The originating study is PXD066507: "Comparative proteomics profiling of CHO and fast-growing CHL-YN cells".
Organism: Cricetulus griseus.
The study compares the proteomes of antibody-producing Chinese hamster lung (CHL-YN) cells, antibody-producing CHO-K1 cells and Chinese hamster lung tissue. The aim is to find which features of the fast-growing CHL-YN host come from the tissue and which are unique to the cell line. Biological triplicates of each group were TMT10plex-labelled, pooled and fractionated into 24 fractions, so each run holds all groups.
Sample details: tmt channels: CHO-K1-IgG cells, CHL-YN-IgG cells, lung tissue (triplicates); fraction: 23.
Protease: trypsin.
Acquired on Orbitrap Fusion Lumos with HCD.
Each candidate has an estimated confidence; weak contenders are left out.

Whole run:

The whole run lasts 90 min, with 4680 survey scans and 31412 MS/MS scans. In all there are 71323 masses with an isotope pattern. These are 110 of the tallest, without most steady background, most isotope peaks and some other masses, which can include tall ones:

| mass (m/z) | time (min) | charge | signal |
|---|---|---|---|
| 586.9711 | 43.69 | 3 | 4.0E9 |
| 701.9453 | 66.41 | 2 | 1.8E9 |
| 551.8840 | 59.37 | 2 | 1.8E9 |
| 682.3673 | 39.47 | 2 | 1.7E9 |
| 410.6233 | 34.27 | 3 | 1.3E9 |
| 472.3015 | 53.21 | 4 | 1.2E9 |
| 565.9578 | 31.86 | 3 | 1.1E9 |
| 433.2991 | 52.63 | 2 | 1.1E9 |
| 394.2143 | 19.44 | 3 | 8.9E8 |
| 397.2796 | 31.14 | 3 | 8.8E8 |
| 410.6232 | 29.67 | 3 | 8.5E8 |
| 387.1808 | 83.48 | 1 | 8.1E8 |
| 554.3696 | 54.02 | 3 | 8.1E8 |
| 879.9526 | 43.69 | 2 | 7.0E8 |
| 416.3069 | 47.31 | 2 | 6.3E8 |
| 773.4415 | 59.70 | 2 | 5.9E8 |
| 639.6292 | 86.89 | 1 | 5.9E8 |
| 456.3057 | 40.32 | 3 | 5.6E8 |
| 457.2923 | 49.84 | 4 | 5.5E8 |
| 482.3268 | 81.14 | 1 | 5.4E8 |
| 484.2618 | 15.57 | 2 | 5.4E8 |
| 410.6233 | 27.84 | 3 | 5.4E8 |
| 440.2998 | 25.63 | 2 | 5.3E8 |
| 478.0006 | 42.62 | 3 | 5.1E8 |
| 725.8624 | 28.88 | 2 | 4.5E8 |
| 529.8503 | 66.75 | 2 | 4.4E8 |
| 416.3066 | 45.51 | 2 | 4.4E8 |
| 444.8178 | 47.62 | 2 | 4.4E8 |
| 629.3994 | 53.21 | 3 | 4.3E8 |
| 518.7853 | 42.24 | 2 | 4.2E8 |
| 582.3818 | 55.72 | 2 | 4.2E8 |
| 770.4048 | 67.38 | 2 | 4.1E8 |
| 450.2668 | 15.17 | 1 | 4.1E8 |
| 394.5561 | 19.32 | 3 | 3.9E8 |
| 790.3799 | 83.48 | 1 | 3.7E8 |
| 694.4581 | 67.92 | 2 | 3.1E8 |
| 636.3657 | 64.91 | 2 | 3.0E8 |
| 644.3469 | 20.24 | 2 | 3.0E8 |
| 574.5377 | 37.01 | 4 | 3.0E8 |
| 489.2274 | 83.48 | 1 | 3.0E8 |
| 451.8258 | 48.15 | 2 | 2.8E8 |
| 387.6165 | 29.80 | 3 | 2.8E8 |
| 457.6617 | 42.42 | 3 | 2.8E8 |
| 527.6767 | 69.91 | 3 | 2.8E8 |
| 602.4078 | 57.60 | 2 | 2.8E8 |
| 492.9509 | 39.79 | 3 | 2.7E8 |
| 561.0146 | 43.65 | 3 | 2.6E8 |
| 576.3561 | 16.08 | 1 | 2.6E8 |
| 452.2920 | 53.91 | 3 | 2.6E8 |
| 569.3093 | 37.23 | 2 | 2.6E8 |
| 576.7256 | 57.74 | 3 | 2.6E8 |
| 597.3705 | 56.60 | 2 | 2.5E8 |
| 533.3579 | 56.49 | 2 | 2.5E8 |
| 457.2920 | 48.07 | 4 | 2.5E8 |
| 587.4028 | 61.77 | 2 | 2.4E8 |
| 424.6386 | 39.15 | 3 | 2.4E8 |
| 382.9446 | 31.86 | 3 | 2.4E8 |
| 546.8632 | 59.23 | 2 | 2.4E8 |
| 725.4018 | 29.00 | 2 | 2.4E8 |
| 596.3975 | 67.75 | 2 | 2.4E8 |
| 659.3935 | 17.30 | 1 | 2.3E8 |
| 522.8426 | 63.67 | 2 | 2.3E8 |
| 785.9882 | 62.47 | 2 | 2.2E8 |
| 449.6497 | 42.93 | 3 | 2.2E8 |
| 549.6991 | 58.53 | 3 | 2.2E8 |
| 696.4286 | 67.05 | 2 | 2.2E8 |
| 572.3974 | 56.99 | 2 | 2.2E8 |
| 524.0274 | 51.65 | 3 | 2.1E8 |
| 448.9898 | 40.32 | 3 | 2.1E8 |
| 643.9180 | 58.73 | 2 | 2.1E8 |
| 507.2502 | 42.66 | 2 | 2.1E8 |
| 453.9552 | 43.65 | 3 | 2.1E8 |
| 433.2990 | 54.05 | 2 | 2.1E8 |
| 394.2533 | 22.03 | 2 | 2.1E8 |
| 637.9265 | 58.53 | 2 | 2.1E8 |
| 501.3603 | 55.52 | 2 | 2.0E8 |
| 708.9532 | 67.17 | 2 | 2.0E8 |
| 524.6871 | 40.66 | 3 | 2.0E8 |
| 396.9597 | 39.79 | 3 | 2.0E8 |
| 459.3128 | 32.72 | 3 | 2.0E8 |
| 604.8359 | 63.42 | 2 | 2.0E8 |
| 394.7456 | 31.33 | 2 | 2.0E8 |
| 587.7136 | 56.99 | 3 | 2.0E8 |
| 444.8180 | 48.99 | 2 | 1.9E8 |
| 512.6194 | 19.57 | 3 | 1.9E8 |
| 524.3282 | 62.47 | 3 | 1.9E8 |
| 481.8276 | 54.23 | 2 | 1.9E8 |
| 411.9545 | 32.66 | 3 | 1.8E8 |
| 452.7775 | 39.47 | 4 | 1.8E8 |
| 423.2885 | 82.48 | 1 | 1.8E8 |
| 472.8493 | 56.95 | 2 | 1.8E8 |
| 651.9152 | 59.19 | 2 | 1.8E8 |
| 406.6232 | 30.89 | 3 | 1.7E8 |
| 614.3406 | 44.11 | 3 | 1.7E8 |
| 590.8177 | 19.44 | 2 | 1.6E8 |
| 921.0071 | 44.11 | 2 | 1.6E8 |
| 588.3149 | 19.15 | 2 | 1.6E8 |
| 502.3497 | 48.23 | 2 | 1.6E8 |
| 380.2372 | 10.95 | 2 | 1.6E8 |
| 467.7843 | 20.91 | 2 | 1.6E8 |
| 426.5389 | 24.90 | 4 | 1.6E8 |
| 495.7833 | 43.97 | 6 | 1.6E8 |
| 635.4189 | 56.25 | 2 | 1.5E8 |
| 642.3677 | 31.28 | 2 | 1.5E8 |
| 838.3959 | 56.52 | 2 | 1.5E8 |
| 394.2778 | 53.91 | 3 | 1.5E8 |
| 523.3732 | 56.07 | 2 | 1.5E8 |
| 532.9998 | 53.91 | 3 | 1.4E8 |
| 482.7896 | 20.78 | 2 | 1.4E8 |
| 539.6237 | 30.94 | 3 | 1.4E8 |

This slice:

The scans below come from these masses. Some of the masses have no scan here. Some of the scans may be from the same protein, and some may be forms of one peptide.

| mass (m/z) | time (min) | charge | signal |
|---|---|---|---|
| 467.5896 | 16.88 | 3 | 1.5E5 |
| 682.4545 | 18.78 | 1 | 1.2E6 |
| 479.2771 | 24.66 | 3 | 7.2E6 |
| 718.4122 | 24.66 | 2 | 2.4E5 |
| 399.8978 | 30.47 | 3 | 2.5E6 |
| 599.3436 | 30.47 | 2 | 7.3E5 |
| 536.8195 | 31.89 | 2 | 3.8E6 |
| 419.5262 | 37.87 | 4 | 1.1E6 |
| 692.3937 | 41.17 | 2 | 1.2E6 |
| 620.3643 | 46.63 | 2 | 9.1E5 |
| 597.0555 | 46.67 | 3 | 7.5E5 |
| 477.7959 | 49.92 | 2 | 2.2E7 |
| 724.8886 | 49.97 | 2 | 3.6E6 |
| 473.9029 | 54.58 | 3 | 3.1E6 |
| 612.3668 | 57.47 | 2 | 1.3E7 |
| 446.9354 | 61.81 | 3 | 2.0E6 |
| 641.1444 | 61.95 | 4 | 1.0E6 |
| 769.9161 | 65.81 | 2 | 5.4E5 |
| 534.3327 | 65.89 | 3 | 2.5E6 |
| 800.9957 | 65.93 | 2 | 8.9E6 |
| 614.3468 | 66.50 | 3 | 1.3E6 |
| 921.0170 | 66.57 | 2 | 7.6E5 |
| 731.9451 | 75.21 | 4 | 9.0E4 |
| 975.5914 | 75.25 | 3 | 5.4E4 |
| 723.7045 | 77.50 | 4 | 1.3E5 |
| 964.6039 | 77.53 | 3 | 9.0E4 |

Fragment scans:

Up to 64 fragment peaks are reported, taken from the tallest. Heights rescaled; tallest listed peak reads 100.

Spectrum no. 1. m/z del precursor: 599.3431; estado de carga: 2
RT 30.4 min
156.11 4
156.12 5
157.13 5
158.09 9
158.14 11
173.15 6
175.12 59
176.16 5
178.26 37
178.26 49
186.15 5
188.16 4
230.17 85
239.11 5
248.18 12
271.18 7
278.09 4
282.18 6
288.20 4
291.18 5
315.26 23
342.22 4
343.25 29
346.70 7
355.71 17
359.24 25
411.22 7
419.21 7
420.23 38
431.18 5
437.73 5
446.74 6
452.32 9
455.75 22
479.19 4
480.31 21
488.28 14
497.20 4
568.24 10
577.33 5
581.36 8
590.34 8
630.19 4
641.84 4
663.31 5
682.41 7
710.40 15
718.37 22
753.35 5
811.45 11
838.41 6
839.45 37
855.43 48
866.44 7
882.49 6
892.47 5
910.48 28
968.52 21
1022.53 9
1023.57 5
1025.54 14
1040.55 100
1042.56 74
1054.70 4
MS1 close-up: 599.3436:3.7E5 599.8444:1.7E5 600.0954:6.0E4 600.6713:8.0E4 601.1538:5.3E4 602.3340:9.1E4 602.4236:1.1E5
Candidate: (tmt)-LHTEEAIR (99%)
From: Myosin light chain kinase, smooth muscle (A0A8C2QN66)
Matched peaks: y_1 175.12; y_2 288.20; y_3 359.24; y_4 488.28; y_6 718.37; y_7 855.43; b_1 343.25; b_2 480.31; b_3 581.36; b_4 710.40; b_4²⁺ 355.71; b_5 839.45; b_5²⁺ 420.23; b_6 910.48; b_6²⁺ 455.75; b_7 1023.57; y_1-NH3 158.09; y_2-NH3 271.18; y_3-NH3 342.22; y_7-NH3 838.41; y_7-H2O²⁺ 419.21; b_4-H2O²⁺ 346.70; b_5-H2O²⁺ 411.22; b_6-H2O 892.47; b_6-H2O²⁺ 446.74; a_1 315.26; a_2 452.32; a_4 682.41; a_5 811.45; a_6 882.49; prec-H2O²⁺ 590.34; int HT 239.11; int TEEA 431.18; int HTEE 497.20; tag ion 230.17

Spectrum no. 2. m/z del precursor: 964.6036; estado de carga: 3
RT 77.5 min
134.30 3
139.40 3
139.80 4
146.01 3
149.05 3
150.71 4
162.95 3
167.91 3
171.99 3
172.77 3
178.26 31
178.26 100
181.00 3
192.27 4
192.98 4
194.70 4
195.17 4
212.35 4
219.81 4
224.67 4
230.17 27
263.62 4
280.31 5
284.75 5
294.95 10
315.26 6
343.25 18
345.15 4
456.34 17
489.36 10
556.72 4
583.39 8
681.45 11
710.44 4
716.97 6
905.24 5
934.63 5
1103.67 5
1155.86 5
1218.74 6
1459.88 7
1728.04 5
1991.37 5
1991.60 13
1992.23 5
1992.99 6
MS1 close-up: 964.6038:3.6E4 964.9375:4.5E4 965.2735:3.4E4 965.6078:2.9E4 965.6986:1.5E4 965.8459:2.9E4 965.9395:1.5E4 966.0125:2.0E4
Candidate: (tmt)-LLPAPSK(tmt)PVAPIFLQGLSDLK(tmt) (90%)
From: Myosin light chain kinase, smooth muscle (A0A8C2QN66)
Matched peaks: y_2 489.36; y_11 1459.88; y_19²⁺ 1218.74; b_1 343.25; b_2 456.34; b_7²⁺ 583.39; b_9²⁺ 681.45; b_10²⁺ 716.97; a_1 315.26; int PAPSK(tmt) 710.44; tag ion 230.17

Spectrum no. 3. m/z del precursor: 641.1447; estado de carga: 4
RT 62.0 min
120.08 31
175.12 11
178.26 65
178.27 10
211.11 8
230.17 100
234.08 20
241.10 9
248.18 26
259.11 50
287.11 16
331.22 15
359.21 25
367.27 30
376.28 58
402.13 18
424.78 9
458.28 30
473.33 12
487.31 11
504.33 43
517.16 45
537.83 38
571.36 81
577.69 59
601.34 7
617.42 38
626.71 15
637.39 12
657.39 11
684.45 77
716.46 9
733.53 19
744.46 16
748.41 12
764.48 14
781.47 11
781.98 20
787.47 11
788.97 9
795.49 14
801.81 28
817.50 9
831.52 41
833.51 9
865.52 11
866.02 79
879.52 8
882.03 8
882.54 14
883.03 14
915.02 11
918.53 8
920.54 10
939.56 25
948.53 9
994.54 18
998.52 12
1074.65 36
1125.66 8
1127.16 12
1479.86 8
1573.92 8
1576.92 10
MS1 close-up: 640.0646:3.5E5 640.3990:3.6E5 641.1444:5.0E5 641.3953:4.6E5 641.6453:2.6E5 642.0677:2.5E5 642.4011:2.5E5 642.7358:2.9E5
Candidate: (tmt)-EVLLFPAMK(tmt)PEDK(tmt)K(tmt) (99%)
From: Lysine--tRNA ligase (KARS1, P37879)
Matched peaks: y_1 376.28; y_2 733.53; y_2²⁺ 367.27; y_3²⁺ 424.78; y_5 1074.65; y_5²⁺ 537.83; y_6²⁺ 716.46; y_7²⁺ 781.98; y_8²⁺ 817.50; y_9²⁺ 866.02; y_9³⁺ 577.69; y_10²⁺ 939.56; y_10³⁺ 626.71; b_1 359.21; b_2 458.28; b_3 571.36; b_4 684.45; b_5 831.52; b_9²⁺ 744.46; b_12²⁺ 915.02; a_1 331.22; int PAMK(tmt) 657.39; imm. F 120.08; tag ion 230.17

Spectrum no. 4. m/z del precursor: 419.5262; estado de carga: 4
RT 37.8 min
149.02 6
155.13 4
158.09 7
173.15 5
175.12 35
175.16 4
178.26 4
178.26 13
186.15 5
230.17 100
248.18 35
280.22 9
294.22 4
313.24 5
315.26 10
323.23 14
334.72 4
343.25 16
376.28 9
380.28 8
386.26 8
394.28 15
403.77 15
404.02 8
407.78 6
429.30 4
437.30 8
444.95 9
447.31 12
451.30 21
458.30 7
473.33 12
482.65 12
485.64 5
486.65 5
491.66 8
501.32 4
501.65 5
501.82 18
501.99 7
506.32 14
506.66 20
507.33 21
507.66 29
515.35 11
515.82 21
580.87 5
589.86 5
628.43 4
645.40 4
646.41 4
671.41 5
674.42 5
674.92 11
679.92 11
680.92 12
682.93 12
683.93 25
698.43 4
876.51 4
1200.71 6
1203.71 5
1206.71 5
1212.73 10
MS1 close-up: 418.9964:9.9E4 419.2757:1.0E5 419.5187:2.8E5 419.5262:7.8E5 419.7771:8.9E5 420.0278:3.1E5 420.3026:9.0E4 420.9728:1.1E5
Candidate: (tmt)-LSK(tmt)NELK(tmt)R (70%) / something else (30%)
From: Lysine--tRNA ligase (KARS1, P37879), if the peptide is right
Matched peaks: y_1 175.12; y_3²⁺ 323.23; y_7³⁺ 444.95; b_1 343.25; b_3²⁺ 394.28; b_4²⁺ 451.30; b_5²⁺ 515.82; y_1-NH3 158.09; y_2-NH3 515.35; y_3-NH3 628.43; a_1 315.26; tag ion 230.17

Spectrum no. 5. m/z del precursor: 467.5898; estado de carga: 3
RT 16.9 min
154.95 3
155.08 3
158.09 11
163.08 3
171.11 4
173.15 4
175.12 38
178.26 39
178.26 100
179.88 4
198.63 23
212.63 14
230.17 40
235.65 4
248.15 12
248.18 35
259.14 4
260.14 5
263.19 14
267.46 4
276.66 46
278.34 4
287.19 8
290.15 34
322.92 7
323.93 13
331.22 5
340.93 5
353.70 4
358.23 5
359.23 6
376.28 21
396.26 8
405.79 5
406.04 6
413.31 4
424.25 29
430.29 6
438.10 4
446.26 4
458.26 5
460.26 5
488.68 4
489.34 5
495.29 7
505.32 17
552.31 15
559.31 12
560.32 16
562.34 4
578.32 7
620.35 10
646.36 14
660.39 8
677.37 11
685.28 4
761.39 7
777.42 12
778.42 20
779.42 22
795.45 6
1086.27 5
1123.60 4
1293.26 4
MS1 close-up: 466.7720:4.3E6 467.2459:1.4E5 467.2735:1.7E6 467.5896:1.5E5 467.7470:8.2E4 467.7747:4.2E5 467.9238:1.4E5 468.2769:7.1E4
Candidate: (tmt)-GHAGATGN(deam)EK(tmt) (99%)
From: Myosin light chain kinase, smooth muscle (A0A8C2QN66)
Matched peaks: y_1 376.28; y_2 505.32; y_3 620.35; y_4 677.37; y_5 778.42; b_1 287.19; b_2 424.25; b_2²⁺ 212.63; b_3 495.29; b_3²⁺ 248.15; b_4 552.31; b_4²⁺ 276.66; y_5-NH3 761.39; b_6-H2O²⁺ 353.70; a_2 396.26; tag ion 230.17

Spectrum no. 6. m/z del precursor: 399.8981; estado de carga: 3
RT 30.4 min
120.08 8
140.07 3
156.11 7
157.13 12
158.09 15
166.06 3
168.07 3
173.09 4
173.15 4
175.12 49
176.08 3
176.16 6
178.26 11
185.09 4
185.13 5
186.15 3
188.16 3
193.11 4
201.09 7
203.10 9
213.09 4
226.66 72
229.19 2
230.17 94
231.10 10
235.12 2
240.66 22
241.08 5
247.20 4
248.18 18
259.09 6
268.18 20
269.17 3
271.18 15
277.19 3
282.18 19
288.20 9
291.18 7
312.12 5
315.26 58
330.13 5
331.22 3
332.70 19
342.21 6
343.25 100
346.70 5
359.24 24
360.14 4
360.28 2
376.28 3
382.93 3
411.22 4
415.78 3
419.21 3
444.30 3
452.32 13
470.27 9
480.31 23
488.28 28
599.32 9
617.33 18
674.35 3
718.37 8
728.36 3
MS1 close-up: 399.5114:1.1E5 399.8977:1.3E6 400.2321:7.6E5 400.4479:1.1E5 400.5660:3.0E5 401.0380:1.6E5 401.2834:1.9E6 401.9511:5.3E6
Same neutral mass as scan 1, at another charge and at about the same time. The peaks in common include scan 1's b_1, b_2, y_1, y_2, y_3, y_4 and y_6.
Candidate: (tmt)-LHTEEAIR (99%)
From: Myosin light chain kinase, smooth muscle (A0A8C2QN66)
Matched peaks: y_1 175.12; y_2 288.20; y_3 359.24; y_4 488.28; y_5 617.33; y_6 718.37; b_1 343.25; b_2 480.31; b_2²⁺ 240.66; b_3²⁺ 291.18; y_1-NH3 158.09; y_2-NH3 271.18; y_3-NH3 342.21; y_4-H2O 470.27; y_5-H2O 599.32; y_7-H2O²⁺ 419.21; b_3-H2O²⁺ 282.18; b_4-H2O²⁺ 346.70; b_5-H2O²⁺ 411.22; a_1 315.26; a_2 452.32; int AI-CO 157.13; int EA-CO 173.09; int AI 185.13; int EA 201.09; int TE-CO 203.10; int TE-H2O 213.09; int TE 231.10; int EE-H2O 241.08; int EE 259.09; int EEA-H2O 312.12; int EEA 330.13; int TEE 360.14; tag ion 230.17

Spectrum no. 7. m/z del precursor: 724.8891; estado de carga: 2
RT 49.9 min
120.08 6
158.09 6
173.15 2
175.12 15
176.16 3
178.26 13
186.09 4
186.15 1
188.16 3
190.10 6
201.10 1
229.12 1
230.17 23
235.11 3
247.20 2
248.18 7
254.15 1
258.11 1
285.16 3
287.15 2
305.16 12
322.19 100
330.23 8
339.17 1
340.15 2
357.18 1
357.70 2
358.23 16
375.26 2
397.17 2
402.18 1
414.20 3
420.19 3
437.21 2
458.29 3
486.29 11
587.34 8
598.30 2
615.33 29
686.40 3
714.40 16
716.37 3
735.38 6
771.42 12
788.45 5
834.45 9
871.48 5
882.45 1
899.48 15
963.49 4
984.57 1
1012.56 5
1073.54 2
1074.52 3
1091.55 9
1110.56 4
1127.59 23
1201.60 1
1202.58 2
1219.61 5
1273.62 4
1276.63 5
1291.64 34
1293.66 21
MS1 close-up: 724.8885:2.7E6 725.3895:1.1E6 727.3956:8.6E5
Candidate: (tmt)-QQEVGQLDFR (99%)
From: Myosin light chain kinase, smooth muscle (A0A8C2QN66)
Matched peaks: y_1 175.12; y_2 322.19; y_3 437.21; y_6 735.38; y_7 834.45; y_8 963.49; y_9 1091.55; b_1 358.23; b_2 486.29; b_3 615.33; b_4 714.40; b_5 771.42; b_6 899.48; b_7 1012.56; b_8 1127.59; y_1-NH3 158.09; y_2-NH3 305.16; y_3-NH3 420.19; y_9-H2O 1073.54; y_9-NH3 1074.52; b_3-NH3 598.30; b_6-NH3 882.45; b_8-NH3 1110.56; a_1 330.23; a_2 458.29; a_3 587.34; a_4 686.40; a_6 871.48; a_7 984.57; prec-NH3²⁺ 716.37; int GQ 186.09; int EV 229.12; int QE 258.11; int VGQ 285.16; int QEV-H2O 339.17; int QEV 357.18; int QEVG 414.20; imm. F 120.08; tag ion 230.17

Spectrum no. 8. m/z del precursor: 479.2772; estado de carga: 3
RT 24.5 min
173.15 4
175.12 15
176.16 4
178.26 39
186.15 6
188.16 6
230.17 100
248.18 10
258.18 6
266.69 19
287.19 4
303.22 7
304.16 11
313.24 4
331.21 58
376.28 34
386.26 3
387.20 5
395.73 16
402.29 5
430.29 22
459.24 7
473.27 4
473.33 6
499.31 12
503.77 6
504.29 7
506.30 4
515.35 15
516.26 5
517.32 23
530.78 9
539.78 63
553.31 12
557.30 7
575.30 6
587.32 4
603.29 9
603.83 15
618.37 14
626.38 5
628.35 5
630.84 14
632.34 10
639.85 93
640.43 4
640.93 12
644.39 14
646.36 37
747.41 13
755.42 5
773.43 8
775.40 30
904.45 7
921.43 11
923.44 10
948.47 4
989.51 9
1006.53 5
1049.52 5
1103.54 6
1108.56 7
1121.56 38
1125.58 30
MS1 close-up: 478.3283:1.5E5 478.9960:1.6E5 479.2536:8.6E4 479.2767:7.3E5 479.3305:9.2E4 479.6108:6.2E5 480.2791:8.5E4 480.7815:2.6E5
Candidate: (tmt)-TVSEEERK(tmt) (99%)
From: Myosin light chain kinase, smooth muscle (A0A8C2QN66)
Matched peaks: y_1 376.28; y_2²⁺ 266.69; y_4²⁺ 395.73; y_6 1006.53; y_6²⁺ 503.77; y_7²⁺ 553.31; b_1 331.21; b_2 430.29; b_3 517.32; b_4 646.36; b_5 775.40; b_6 904.45; b_7²⁺ 530.78; y_2-NH3 515.35; y_2-NH3²⁺ 258.18; y_3-NH3 644.39; y_4-NH3 773.43; y_6-NH3 989.51; b_3-H2O 499.31; b_4-H2O 628.35; a_1 303.22; a_2 402.29; a_4 618.37; a_5 747.41; prec-H2O³⁺ 473.27; tag ion 230.17

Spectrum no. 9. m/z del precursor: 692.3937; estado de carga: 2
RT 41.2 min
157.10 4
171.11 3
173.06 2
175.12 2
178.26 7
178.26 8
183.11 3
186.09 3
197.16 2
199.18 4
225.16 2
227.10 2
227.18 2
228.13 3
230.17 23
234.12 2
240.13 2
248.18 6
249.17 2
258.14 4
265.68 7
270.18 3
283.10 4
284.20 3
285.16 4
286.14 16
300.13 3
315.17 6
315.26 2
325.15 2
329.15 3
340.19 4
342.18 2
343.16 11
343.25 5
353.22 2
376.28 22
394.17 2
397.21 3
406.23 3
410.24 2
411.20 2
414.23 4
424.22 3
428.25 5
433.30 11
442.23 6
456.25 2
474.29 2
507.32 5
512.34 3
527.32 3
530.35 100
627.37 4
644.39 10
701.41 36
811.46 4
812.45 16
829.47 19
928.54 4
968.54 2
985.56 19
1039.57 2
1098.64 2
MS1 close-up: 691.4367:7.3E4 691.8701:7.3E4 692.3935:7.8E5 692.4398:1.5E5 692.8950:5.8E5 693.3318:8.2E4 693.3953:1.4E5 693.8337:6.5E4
Candidate: GDIIGVQGNPGK(tmt) (99%)
From: Lysine--tRNA ligase (KARS1, P37879)
Matched peaks: y_1 376.28; y_2 433.30; y_3 530.35; y_4 644.39; y_5 701.41; y_6 829.47; y_7 928.54; y_8 985.56; y_9 1098.64; b_2 173.06; b_3 286.14; b_5 456.25; y_3-H2O 512.34; y_4-NH3 627.37; y_6-NH3 812.45; y_8-NH3 968.54; a_3 258.14; a_5 428.25; int GV 157.10; int IG 171.11; int QG 186.09; int II-CO 199.18; int II 227.18; int VQ 228.13; int IGV 270.18; int IIG 284.20; int GVQ 285.16; int QGN 300.13; int GVQG 342.18; tag ion 230.17

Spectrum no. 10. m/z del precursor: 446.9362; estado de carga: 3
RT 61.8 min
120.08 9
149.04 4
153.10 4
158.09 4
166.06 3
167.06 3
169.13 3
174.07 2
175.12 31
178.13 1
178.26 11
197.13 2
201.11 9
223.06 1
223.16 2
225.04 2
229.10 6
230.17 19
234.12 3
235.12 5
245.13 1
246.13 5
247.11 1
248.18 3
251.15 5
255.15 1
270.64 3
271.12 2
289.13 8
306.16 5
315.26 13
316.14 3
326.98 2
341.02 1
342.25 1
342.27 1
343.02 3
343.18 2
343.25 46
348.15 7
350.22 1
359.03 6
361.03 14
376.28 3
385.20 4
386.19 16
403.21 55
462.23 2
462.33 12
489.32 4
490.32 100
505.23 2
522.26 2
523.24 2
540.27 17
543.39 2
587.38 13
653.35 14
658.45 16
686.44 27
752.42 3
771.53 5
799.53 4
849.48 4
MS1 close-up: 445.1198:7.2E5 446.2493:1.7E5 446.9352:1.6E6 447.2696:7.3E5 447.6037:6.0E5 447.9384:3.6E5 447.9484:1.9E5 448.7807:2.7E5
Candidate: (tmt)-LFPVLHPMR (99%)
From: L-fucose kinase (Fcsk, A0A8C2QQ86)
Matched peaks: y_1 175.12; y_2 306.16; y_3 403.21; y_4 540.27; y_4²⁺ 270.64; y_5 653.35; y_6 752.42; y_7 849.48; b_1 343.25; b_2 490.32; b_3 587.38; b_4 686.44; b_5 799.53; y_1-NH3 158.09; y_2-NH3 289.13; y_3-H2O 385.20; y_3-NH3 386.19; y_4-H2O 522.26; y_4-NH3 523.24; a_1 315.26; a_2 462.33; a_4 658.45; a_5 771.53; int PV-CO 169.13; int PV 197.13; int PM-CO 201.11; int LH-CO 223.16; int PM 229.10; int HP 235.12; int FP 245.13; int LH 251.15; int VLH 350.22; imm. F 120.08; tag ion 230.17

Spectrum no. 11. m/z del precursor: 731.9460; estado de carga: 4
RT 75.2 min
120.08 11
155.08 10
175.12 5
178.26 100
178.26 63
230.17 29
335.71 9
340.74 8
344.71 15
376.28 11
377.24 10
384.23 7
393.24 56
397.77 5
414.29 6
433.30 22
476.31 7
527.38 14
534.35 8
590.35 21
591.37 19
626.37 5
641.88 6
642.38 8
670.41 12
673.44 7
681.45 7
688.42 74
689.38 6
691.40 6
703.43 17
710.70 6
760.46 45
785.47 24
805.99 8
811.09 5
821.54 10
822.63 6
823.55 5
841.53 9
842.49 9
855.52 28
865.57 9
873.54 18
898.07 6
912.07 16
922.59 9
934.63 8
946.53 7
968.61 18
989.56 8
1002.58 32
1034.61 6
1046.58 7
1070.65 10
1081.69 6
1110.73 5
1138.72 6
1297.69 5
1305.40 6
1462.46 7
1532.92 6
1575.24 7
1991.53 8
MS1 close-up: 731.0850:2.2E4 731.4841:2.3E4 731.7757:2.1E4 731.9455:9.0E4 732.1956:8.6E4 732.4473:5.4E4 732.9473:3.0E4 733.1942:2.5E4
Candidate: (tmt)-FVNLGIEPPK(tmt)GVLLFGPPGTGK(tmt) (99%)
From: 26S proteasome regulatory subunit 7 (Psmc2, A0A8C2MQN7)
Matched peaks: y_1 376.28; y_2 433.30; y_3 534.35; y_4 591.37; y_5 688.42; y_5²⁺ 344.71; y_6 785.47; y_6²⁺ 393.24; y_7 842.49; y_8 989.56; b_1 377.24; b_2 476.31; b_3 590.35; b_4 703.43; b_5 760.46; b_6 873.54; b_7 1002.58; b_11²⁺ 805.99; b_12²⁺ 855.52; b_13²⁺ 912.07; b_14²⁺ 968.61; b_16²⁺ 1070.65; y_5-H2O 670.41; y_5-H2O²⁺ 335.71; y_6-H2O²⁺ 384.23; int GP 155.08; int PPK(tmt)GVL 821.54; imm. F 120.08; tag ion 230.17

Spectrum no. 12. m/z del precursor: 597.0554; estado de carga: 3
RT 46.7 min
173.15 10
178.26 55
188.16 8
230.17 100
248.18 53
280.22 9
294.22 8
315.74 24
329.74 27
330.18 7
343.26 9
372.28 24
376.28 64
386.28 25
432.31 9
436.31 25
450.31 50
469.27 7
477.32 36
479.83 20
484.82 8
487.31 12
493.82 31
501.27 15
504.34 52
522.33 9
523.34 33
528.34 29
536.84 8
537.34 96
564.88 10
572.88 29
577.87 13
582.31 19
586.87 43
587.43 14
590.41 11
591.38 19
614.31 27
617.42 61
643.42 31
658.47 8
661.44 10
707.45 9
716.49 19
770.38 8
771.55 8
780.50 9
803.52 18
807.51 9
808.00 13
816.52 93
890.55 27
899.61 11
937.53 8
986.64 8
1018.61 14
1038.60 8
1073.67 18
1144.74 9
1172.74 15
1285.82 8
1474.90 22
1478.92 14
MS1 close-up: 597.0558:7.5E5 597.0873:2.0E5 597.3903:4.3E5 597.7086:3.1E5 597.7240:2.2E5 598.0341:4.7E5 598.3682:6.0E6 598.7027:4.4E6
Candidate: (tmt)-K(tmt)ALQSSVLQK(tmt) (99%)
From: Myosin light chain kinase, smooth muscle (A0A8C2QN66)
Matched peaks: y_1 376.28; y_2 504.34; y_3 617.42; y_4 716.49; y_5 803.52; y_6 890.55; y_7 1018.61; b_1 587.43; b_1²⁺ 294.22; b_2 658.47; b_2²⁺ 329.74; b_3 771.55; b_3²⁺ 386.28; b_4 899.61; b_4²⁺ 450.31; b_5 986.64; b_5²⁺ 493.82; b_6 1073.67; b_6²⁺ 537.34; b_7 1172.74; b_7²⁺ 586.87; b_8 1285.82; b_8²⁺ 643.42; b_9²⁺ 707.45; y_2-NH3 487.31; b_5-H2O²⁺ 484.82; b_6-H2O²⁺ 528.34; b_7-H2O²⁺ 577.87; a_7 1144.74; prec-NH3³⁺ 591.38; tag ion 230.17

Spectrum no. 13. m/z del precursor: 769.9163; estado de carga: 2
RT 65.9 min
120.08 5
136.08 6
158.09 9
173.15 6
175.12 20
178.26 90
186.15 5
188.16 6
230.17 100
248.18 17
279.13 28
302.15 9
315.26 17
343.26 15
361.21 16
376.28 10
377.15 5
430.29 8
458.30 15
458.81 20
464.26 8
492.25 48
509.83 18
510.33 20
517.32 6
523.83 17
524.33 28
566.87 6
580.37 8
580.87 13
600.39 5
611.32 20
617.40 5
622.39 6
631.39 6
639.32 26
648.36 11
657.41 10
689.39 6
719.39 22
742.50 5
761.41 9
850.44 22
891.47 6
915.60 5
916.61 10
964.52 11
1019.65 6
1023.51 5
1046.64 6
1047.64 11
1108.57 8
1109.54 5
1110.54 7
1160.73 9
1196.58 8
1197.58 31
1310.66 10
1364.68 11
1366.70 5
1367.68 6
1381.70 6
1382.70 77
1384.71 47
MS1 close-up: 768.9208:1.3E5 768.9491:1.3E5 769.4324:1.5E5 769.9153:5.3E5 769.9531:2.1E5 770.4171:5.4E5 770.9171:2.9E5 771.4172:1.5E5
Candidate: (tmt)-LSSMAMISGLSGR (99%)
From: Myosin light chain kinase, smooth muscle (A0A8C2QN66)
Matched peaks: y_1 175.12; y_7 689.39; y_9 891.47; y_11 1109.54; y_12 1196.58; b_1 343.26; b_2 430.29; b_3 517.32; b_4 648.36; b_5 719.39; b_6 850.44; y_1-NH3 158.09; y_3-NH3 302.15; a_1 315.26; tag ion 230.17

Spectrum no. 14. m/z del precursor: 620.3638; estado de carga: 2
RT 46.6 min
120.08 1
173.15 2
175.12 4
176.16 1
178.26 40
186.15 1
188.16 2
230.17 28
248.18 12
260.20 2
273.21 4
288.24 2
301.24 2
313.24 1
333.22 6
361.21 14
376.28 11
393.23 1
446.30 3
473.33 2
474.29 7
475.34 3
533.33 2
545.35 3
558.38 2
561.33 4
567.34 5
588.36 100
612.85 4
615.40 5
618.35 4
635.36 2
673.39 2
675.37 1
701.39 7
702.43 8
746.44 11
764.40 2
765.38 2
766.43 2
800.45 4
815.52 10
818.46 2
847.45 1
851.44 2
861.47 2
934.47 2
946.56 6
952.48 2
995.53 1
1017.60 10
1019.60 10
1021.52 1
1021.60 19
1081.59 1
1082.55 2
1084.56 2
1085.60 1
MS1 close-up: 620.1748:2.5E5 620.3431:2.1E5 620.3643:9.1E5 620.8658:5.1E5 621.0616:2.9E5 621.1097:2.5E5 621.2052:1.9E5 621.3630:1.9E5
Candidate: (tmt)-MLSGM(ox)VK(tmt) (90%)
From: Lysine--tRNA ligase (KARS1, P37879)
Matched peaks: y_1 376.28; y_2 475.34; y_5 766.43; b_1 361.21; b_2 474.29; b_3 561.33; b_4 618.35; b_5 765.38; y_3-CH4SO 558.38; y_4-CH4SO 615.40; y_5-CH4SO 702.43; y_6-CH4SO 815.52; b_5-CH4SO 701.39; b_6-CH4SO 800.45; a_1 333.22; a_2 446.30; a_3 533.33; prec-CH4SO²⁺ 588.36; tag ion 230.17

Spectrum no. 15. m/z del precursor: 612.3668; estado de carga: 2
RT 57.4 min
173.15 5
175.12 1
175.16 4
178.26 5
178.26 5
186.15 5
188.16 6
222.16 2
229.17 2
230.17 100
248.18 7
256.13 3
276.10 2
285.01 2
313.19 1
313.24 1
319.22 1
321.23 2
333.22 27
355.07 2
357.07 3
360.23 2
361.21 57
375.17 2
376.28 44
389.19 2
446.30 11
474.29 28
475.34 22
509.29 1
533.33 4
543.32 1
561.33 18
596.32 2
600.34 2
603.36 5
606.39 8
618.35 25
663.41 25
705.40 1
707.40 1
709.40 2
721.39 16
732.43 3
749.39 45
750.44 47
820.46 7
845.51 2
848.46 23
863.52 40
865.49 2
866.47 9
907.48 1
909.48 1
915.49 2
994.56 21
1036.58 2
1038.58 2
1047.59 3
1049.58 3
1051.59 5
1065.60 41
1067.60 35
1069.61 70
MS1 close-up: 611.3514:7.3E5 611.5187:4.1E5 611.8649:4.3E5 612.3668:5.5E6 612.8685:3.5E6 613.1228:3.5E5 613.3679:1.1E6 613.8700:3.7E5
Against scan 14, the neutral mass is about 15.99 Da lighter. The peaks in common include scan 14's b_1, b_2, b_3, b_4, y_1 and y_2. Moved by the same mass: that scan's b_5 to 749.39, y_5 to 750.44.
Candidate: (tmt)-MLSGMVK(tmt) (99%)
From: Lysine--tRNA ligase (KARS1, P37879)
Matched peaks: y_1 376.28; y_2 475.34; y_3 606.39; y_4 663.41; y_5 750.44; y_6 863.52; b_1 361.21; b_2 474.29; b_3 561.33; b_4 618.35; b_5 749.39; b_6 848.46; y_5-H2O 732.43; y_6-H2O 845.51; b_3-H2O 543.32; b_4-H2O 600.34; a_1 333.22; a_2 446.30; a_3 533.33; a_5 721.39; a_6 820.46; prec-H2O²⁺ 603.36; int SGM 276.10; int SGMV 375.17; int LSGM 389.19; tag ion 230.17

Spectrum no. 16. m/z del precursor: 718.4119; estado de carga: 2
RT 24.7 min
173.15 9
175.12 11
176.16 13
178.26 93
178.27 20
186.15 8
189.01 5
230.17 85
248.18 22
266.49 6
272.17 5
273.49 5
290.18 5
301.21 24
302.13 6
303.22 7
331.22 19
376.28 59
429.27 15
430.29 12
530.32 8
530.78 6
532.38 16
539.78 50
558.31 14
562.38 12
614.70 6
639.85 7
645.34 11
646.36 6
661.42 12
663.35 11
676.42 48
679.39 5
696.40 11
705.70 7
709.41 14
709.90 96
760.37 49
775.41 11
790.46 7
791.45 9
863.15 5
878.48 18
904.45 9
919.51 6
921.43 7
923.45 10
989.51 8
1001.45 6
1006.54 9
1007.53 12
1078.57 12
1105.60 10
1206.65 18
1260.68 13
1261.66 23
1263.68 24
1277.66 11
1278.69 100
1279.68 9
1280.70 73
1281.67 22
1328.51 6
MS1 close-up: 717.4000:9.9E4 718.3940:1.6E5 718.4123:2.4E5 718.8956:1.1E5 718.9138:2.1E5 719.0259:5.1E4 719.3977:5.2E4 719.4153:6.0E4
The same neutral mass as scan 8, at another charge and at about the same time. The peaks in common include scan 8's b_1, b_2, b_4, b_5, b_6, b_7²⁺, y_1 and y_6.
Candidate: (tmt)-TVSEEERK(tmt) (99%)
From: Myosin light chain kinase, smooth muscle (A0A8C2QN66)
Matched peaks: y_1 376.28; y_2 532.38; y_3 661.42; y_4 790.46; y_5 919.51; y_6 1006.54; y_7 1105.60; b_1 331.22; b_2 430.29; b_4 646.36; b_5 775.41; b_6 904.45; b_7²⁺ 530.78; y_6-NH3 989.51; a_1 303.22; prec-H2O²⁺ 709.41; prec-NH3²⁺ 709.90; tag ion 230.17

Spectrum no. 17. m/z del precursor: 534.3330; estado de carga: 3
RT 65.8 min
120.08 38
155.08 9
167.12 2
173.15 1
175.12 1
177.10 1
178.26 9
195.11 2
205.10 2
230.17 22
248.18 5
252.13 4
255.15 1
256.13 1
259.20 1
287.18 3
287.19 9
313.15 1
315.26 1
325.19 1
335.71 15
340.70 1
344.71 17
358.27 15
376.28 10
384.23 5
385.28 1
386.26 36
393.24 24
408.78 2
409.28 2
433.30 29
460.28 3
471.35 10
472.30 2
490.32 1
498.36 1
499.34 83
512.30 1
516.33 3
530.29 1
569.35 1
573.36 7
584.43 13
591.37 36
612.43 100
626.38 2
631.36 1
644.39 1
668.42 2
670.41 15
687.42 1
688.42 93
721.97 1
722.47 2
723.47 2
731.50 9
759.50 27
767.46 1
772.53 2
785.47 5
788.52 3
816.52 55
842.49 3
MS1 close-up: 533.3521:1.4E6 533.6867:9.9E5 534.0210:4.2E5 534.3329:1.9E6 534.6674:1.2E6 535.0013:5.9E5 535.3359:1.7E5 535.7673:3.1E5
Relative to scan 11, the neutral mass is about 1323.78 Da lighter. Shared peaks include scan 11's y_1, y_2, y_4, y_5, y_5²⁺, y_6, y_6²⁺ and y_7.
Candidate: (tmt)-GVLLFGPPGTGK(tmt) (99%)
From: 26S proteasome regulatory subunit 7 (Psmc2, A0A8C2MQN7)
Matched peaks: y_1 376.28; y_2 433.30; y_4 591.37; y_5 688.42; y_5²⁺ 344.71; y_6 785.47; y_6²⁺ 393.24; y_7 842.49; b_1 287.19; b_2 386.26; b_3 499.34; b_4 612.43; b_5 759.50; b_6 816.52; y_3-H2O 516.33; y_4-H2O 573.36; y_4-H2O²⁺ 287.18; y_5-H2O 670.41; y_5-H2O²⁺ 335.71; y_6-H2O 767.46; y_6-H2O²⁺ 384.23; a_1 259.20; a_2 358.27; a_3 471.35; a_4 584.43; a_5 731.50; a_6 788.52; int GP 155.08; int PP-CO 167.12; int FG-CO 177.10; int PP 195.11; int FG 205.10; int GPP 252.13; int PGT 256.13; int PGTG 313.15; imm. F 120.08; tag ion 230.17

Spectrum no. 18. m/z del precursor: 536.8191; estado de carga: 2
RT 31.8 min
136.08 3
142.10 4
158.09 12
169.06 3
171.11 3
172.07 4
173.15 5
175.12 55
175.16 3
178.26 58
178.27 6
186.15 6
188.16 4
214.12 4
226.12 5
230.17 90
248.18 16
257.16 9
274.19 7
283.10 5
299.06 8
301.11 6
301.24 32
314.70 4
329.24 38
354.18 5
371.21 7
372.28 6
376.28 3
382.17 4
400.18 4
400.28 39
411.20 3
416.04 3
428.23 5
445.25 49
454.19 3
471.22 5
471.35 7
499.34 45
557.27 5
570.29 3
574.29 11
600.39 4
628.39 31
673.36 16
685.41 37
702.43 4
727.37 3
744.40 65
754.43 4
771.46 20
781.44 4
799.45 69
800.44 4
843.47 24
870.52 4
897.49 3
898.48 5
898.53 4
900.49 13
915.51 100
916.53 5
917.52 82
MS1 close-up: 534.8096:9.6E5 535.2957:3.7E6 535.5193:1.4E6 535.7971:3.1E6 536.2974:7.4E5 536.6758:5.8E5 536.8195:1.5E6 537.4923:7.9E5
Candidate: (tmt)-VAVEGNVR (99%)
From: Rho guanine nucleotide exchange factor 16 (I79_022424, G3IFA3)
Matched peaks: y_1 175.12; y_2 274.19; y_4 445.25; y_5 574.29; y_6 673.36; y_7 744.40; b_1 329.24; b_2 400.28; b_3 499.34; b_4 628.39; b_5 685.41; b_6 799.45; b_7 898.53; y_1-NH3 158.09; y_2-NH3 257.16; y_3-NH3 371.21; y_4-NH3 428.23; y_5-NH3 557.27; y_7-NH3 727.37; b_6-H2O 781.44; a_1 301.24; a_2 372.28; a_3 471.35; a_4 600.39; a_6 771.46; a_7 870.52; int AV 171.11; int GN 172.07; int NV 214.12; int EGN-H2O 283.10; int EGN 301.11; int VEGN 400.18; tag ion 230.17

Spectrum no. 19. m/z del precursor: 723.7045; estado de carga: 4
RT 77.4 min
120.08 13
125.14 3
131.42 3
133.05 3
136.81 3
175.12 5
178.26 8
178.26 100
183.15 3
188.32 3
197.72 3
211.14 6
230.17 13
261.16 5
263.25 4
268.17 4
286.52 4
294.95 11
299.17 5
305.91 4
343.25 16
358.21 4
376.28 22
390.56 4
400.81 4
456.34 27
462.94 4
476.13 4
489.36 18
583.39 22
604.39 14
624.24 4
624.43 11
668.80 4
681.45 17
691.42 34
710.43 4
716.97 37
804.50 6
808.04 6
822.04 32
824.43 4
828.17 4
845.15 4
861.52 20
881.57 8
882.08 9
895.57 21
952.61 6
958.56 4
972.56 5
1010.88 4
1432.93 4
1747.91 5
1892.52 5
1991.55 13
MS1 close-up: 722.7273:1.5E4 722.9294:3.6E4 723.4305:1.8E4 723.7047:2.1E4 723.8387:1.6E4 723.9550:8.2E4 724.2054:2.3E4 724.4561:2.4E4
The same neutral mass as scan 2, in a different charge state and at about the same time. Recurring here: that scan's b_1, b_2, b_7²⁺, b_9²⁺, b_10²⁺ and y_2.
Candidate: (tmt)-LLPAPSK(tmt)PVAPIFLQGLSDLK(tmt) (99%)
From: Myosin light chain kinase, smooth muscle (A0A8C2QN66)
Matched peaks: y_1 376.28; y_2 489.36; y_3 604.39; y_4 691.42; y_5 804.50; y_6 861.52; b_1 343.25; b_2 456.34; b_4 624.43; b_7²⁺ 583.39; b_9²⁺ 681.45; b_10 1432.93; b_10²⁺ 716.97; b_12²⁺ 822.04; b_13²⁺ 895.57; y_7-NH3 972.56; int LP-CO 183.15; int LP 211.14; int IF 261.16; int PVA 268.17; int LQG 299.17; int PIF 358.21; imm. F 120.08; tag ion 230.17

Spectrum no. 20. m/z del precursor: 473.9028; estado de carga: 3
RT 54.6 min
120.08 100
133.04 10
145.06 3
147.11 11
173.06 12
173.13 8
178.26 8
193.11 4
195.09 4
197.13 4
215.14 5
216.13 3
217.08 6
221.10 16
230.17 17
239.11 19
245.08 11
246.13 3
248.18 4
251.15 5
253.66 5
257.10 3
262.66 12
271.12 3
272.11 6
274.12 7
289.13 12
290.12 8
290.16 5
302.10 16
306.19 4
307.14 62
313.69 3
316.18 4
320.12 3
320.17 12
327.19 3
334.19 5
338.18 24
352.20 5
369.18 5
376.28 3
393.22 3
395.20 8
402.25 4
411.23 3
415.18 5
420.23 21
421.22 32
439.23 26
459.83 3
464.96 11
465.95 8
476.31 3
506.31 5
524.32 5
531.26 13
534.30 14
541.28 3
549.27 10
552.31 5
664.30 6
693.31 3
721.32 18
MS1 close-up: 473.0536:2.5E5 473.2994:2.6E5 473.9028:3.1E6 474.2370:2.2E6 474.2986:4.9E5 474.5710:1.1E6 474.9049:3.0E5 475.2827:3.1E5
Candidate: unidentified

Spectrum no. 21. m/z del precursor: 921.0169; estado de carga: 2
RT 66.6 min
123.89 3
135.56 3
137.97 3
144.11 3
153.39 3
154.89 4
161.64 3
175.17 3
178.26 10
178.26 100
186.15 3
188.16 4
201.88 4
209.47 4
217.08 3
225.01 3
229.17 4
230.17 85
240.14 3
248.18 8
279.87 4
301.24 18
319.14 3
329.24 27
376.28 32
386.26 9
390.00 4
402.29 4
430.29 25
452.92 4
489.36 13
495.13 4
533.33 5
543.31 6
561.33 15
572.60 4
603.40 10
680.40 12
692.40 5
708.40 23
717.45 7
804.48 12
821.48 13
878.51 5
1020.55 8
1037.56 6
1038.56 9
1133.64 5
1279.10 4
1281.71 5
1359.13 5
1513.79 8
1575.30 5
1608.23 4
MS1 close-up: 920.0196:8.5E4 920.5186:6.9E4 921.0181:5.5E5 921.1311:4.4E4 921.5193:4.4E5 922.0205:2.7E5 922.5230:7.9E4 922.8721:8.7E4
Candidate: (tmt)-VTMFLTDSNNIK(tmt) (99%)
From: Lysine--tRNA ligase (KARS1, P37879)
Matched peaks: y_1 376.28; y_2 489.36; y_3 603.40; y_4 717.45; y_5 804.48; y_7 1020.55; y_8 1133.64; b_1 329.24; b_2 430.29; b_3 561.33; b_4 708.40; b_5 821.48; b_7 1037.56; b_3-H2O 543.31; a_1 301.24; a_2 402.29; a_3 533.33; a_4 680.40; tag ion 230.17

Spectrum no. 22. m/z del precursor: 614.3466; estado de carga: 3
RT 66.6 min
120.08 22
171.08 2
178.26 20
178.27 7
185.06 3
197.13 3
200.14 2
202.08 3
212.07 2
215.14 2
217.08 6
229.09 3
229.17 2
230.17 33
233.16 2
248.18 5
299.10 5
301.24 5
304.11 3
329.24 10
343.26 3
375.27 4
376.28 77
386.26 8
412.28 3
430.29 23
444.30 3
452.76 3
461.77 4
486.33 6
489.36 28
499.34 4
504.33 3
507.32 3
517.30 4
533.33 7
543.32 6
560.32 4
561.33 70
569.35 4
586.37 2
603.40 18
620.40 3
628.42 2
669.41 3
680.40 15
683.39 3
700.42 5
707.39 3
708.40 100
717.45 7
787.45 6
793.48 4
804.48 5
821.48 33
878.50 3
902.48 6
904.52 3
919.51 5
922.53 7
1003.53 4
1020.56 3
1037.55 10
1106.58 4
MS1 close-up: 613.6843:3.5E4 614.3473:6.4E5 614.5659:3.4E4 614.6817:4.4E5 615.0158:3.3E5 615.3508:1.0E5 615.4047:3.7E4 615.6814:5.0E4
The same neutral mass as scan 21, at another charge and at about the same time. The peaks in common include scan 21's b_5, b_7, y_1, y_2, y_3, y_4, y_5 and y_7.
Candidate: (tmt)-VTMFLTDSNNIK(tmt) (99%)
From: Lysine--tRNA ligase (KARS1, P37879)
Matched peaks: y_1 376.28; y_2 489.36; y_3 603.40; y_4 717.45; y_5 804.48; y_6 919.51; y_7 1020.56; b_1 329.24; b_2 430.29; b_3 561.33; b_4 708.40; b_5 821.48; b_6 922.53; b_7 1037.55; y_3-NH3 586.37; y_4-NH3 700.42; y_5-NH3 787.45; y_6-NH3 902.48; y_7-NH3 1003.53; b_2-H2O 412.28; b_3-H2O 543.32; b_6-H2O 904.52; b_8-H2O 1106.58; a_1 301.24; a_3 533.33; a_4 680.40; a_5 793.48; int LT-H2O 197.13; int SN 202.08; int LT 215.14; int TD 217.08; int NN 229.09; int TDS 304.11; imm. F 120.08; tag ion 230.17

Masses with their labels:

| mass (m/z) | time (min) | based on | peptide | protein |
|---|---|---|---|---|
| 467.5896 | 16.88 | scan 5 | (tmt)-GHAGATGN(deam)EK(tmt) | Myosin light chain kinase, smooth muscle (A0A8C2QN66) |
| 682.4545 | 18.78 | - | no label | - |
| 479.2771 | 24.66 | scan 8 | (tmt)-TVSEEERK(tmt) | Myosin light chain kinase, smooth muscle (A0A8C2QN66) |
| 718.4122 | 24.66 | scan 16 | (tmt)-TVSEEERK(tmt) | Myosin light chain kinase, smooth muscle (A0A8C2QN66) |
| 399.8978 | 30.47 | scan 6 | (tmt)-LHTEEAIR | Myosin light chain kinase, smooth muscle (A0A8C2QN66) |
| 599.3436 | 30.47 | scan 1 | (tmt)-LHTEEAIR | Myosin light chain kinase, smooth muscle (A0A8C2QN66) |
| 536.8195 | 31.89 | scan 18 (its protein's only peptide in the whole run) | (tmt)-VAVEGNVR | Rho guanine nucleotide exchange factor 16 (G3IFA3) (rests on one peptide) |
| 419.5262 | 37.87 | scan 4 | (tmt)-LSK(tmt)NELK(tmt)R (uncertain) | KARS1, if the peptide is right |
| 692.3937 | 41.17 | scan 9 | GDIIGVQGNPGK(tmt) | KARS1 |
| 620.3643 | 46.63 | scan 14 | (tmt)-MLSGM(ox)VK(tmt) | KARS1 |
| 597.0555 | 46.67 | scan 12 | (tmt)-K(tmt)ALQSSVLQK(tmt) | Myosin light chain kinase, smooth muscle (A0A8C2QN66) |
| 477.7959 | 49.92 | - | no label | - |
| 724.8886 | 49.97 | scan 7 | (tmt)-QQEVGQLDFR | Myosin light chain kinase, smooth muscle (A0A8C2QN66) |
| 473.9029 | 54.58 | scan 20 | no label | - |
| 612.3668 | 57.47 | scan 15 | (tmt)-MLSGMVK(tmt) | KARS1 |
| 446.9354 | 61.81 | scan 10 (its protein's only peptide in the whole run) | (tmt)-LFPVLHPMR | Fcsk (rests on one peptide) |
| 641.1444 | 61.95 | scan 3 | (tmt)-EVLLFPAMK(tmt)PEDK(tmt)K(tmt) | KARS1 |
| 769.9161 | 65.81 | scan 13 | (tmt)-LSSMAMISGLSGR | Myosin light chain kinase, smooth muscle (A0A8C2QN66) |
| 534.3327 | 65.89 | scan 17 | (tmt)-GVLLFGPPGTGK(tmt) | Psmc2 |
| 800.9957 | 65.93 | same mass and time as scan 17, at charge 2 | (tmt)-GVLLFGPPGTGK(tmt) | Psmc2 |
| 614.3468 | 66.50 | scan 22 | (tmt)-VTMFLTDSNNIK(tmt) | KARS1 |
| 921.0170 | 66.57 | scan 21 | (tmt)-VTMFLTDSNNIK(tmt) | KARS1 |
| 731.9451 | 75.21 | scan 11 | (tmt)-FVNLGIEPPK(tmt)GVLLFGPPGTGK(tmt) | Psmc2 |
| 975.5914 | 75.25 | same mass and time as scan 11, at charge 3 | (tmt)-FVNLGIEPPK(tmt)GVLLFGPPGTGK(tmt) | Psmc2 |
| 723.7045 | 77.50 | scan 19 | (tmt)-LLPAPSK(tmt)PVAPIFLQGLSDLK(tmt) | Myosin light chain kinase, smooth muscle (A0A8C2QN66) |
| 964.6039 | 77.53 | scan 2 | (tmt)-LLPAPSK(tmt)PVAPIFLQGLSDLK(tmt) | Myosin light chain kinase, smooth muscle (A0A8C2QN66) |

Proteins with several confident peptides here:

- Scans 1, 2, 5, 6, 7, 8, 12, 13, 16 and 19: 7 peptides of Myosin light chain kinase, smooth muscle (A0A8C2QN66). These scans cover residues 326-335, 607-627, 875-892, 931-938, 1110-1119 and 1787-1799 of its 1945 residues.
- Scans 3, 9, 14, 15, 21 and 22: 4 peptides of Lysine--tRNA ligase (KARS1, P37879). These scans cover residues 179-190, 357-363 and 554-579 of its 597 residues. Scan 4 may belong here too.
- Scans 11 and 17: 2 peptides of 26S proteasome regulatory subunit 7 (Psmc2, A0A8C2MQN7). These scans cover residues 201-222 of its 433 residues.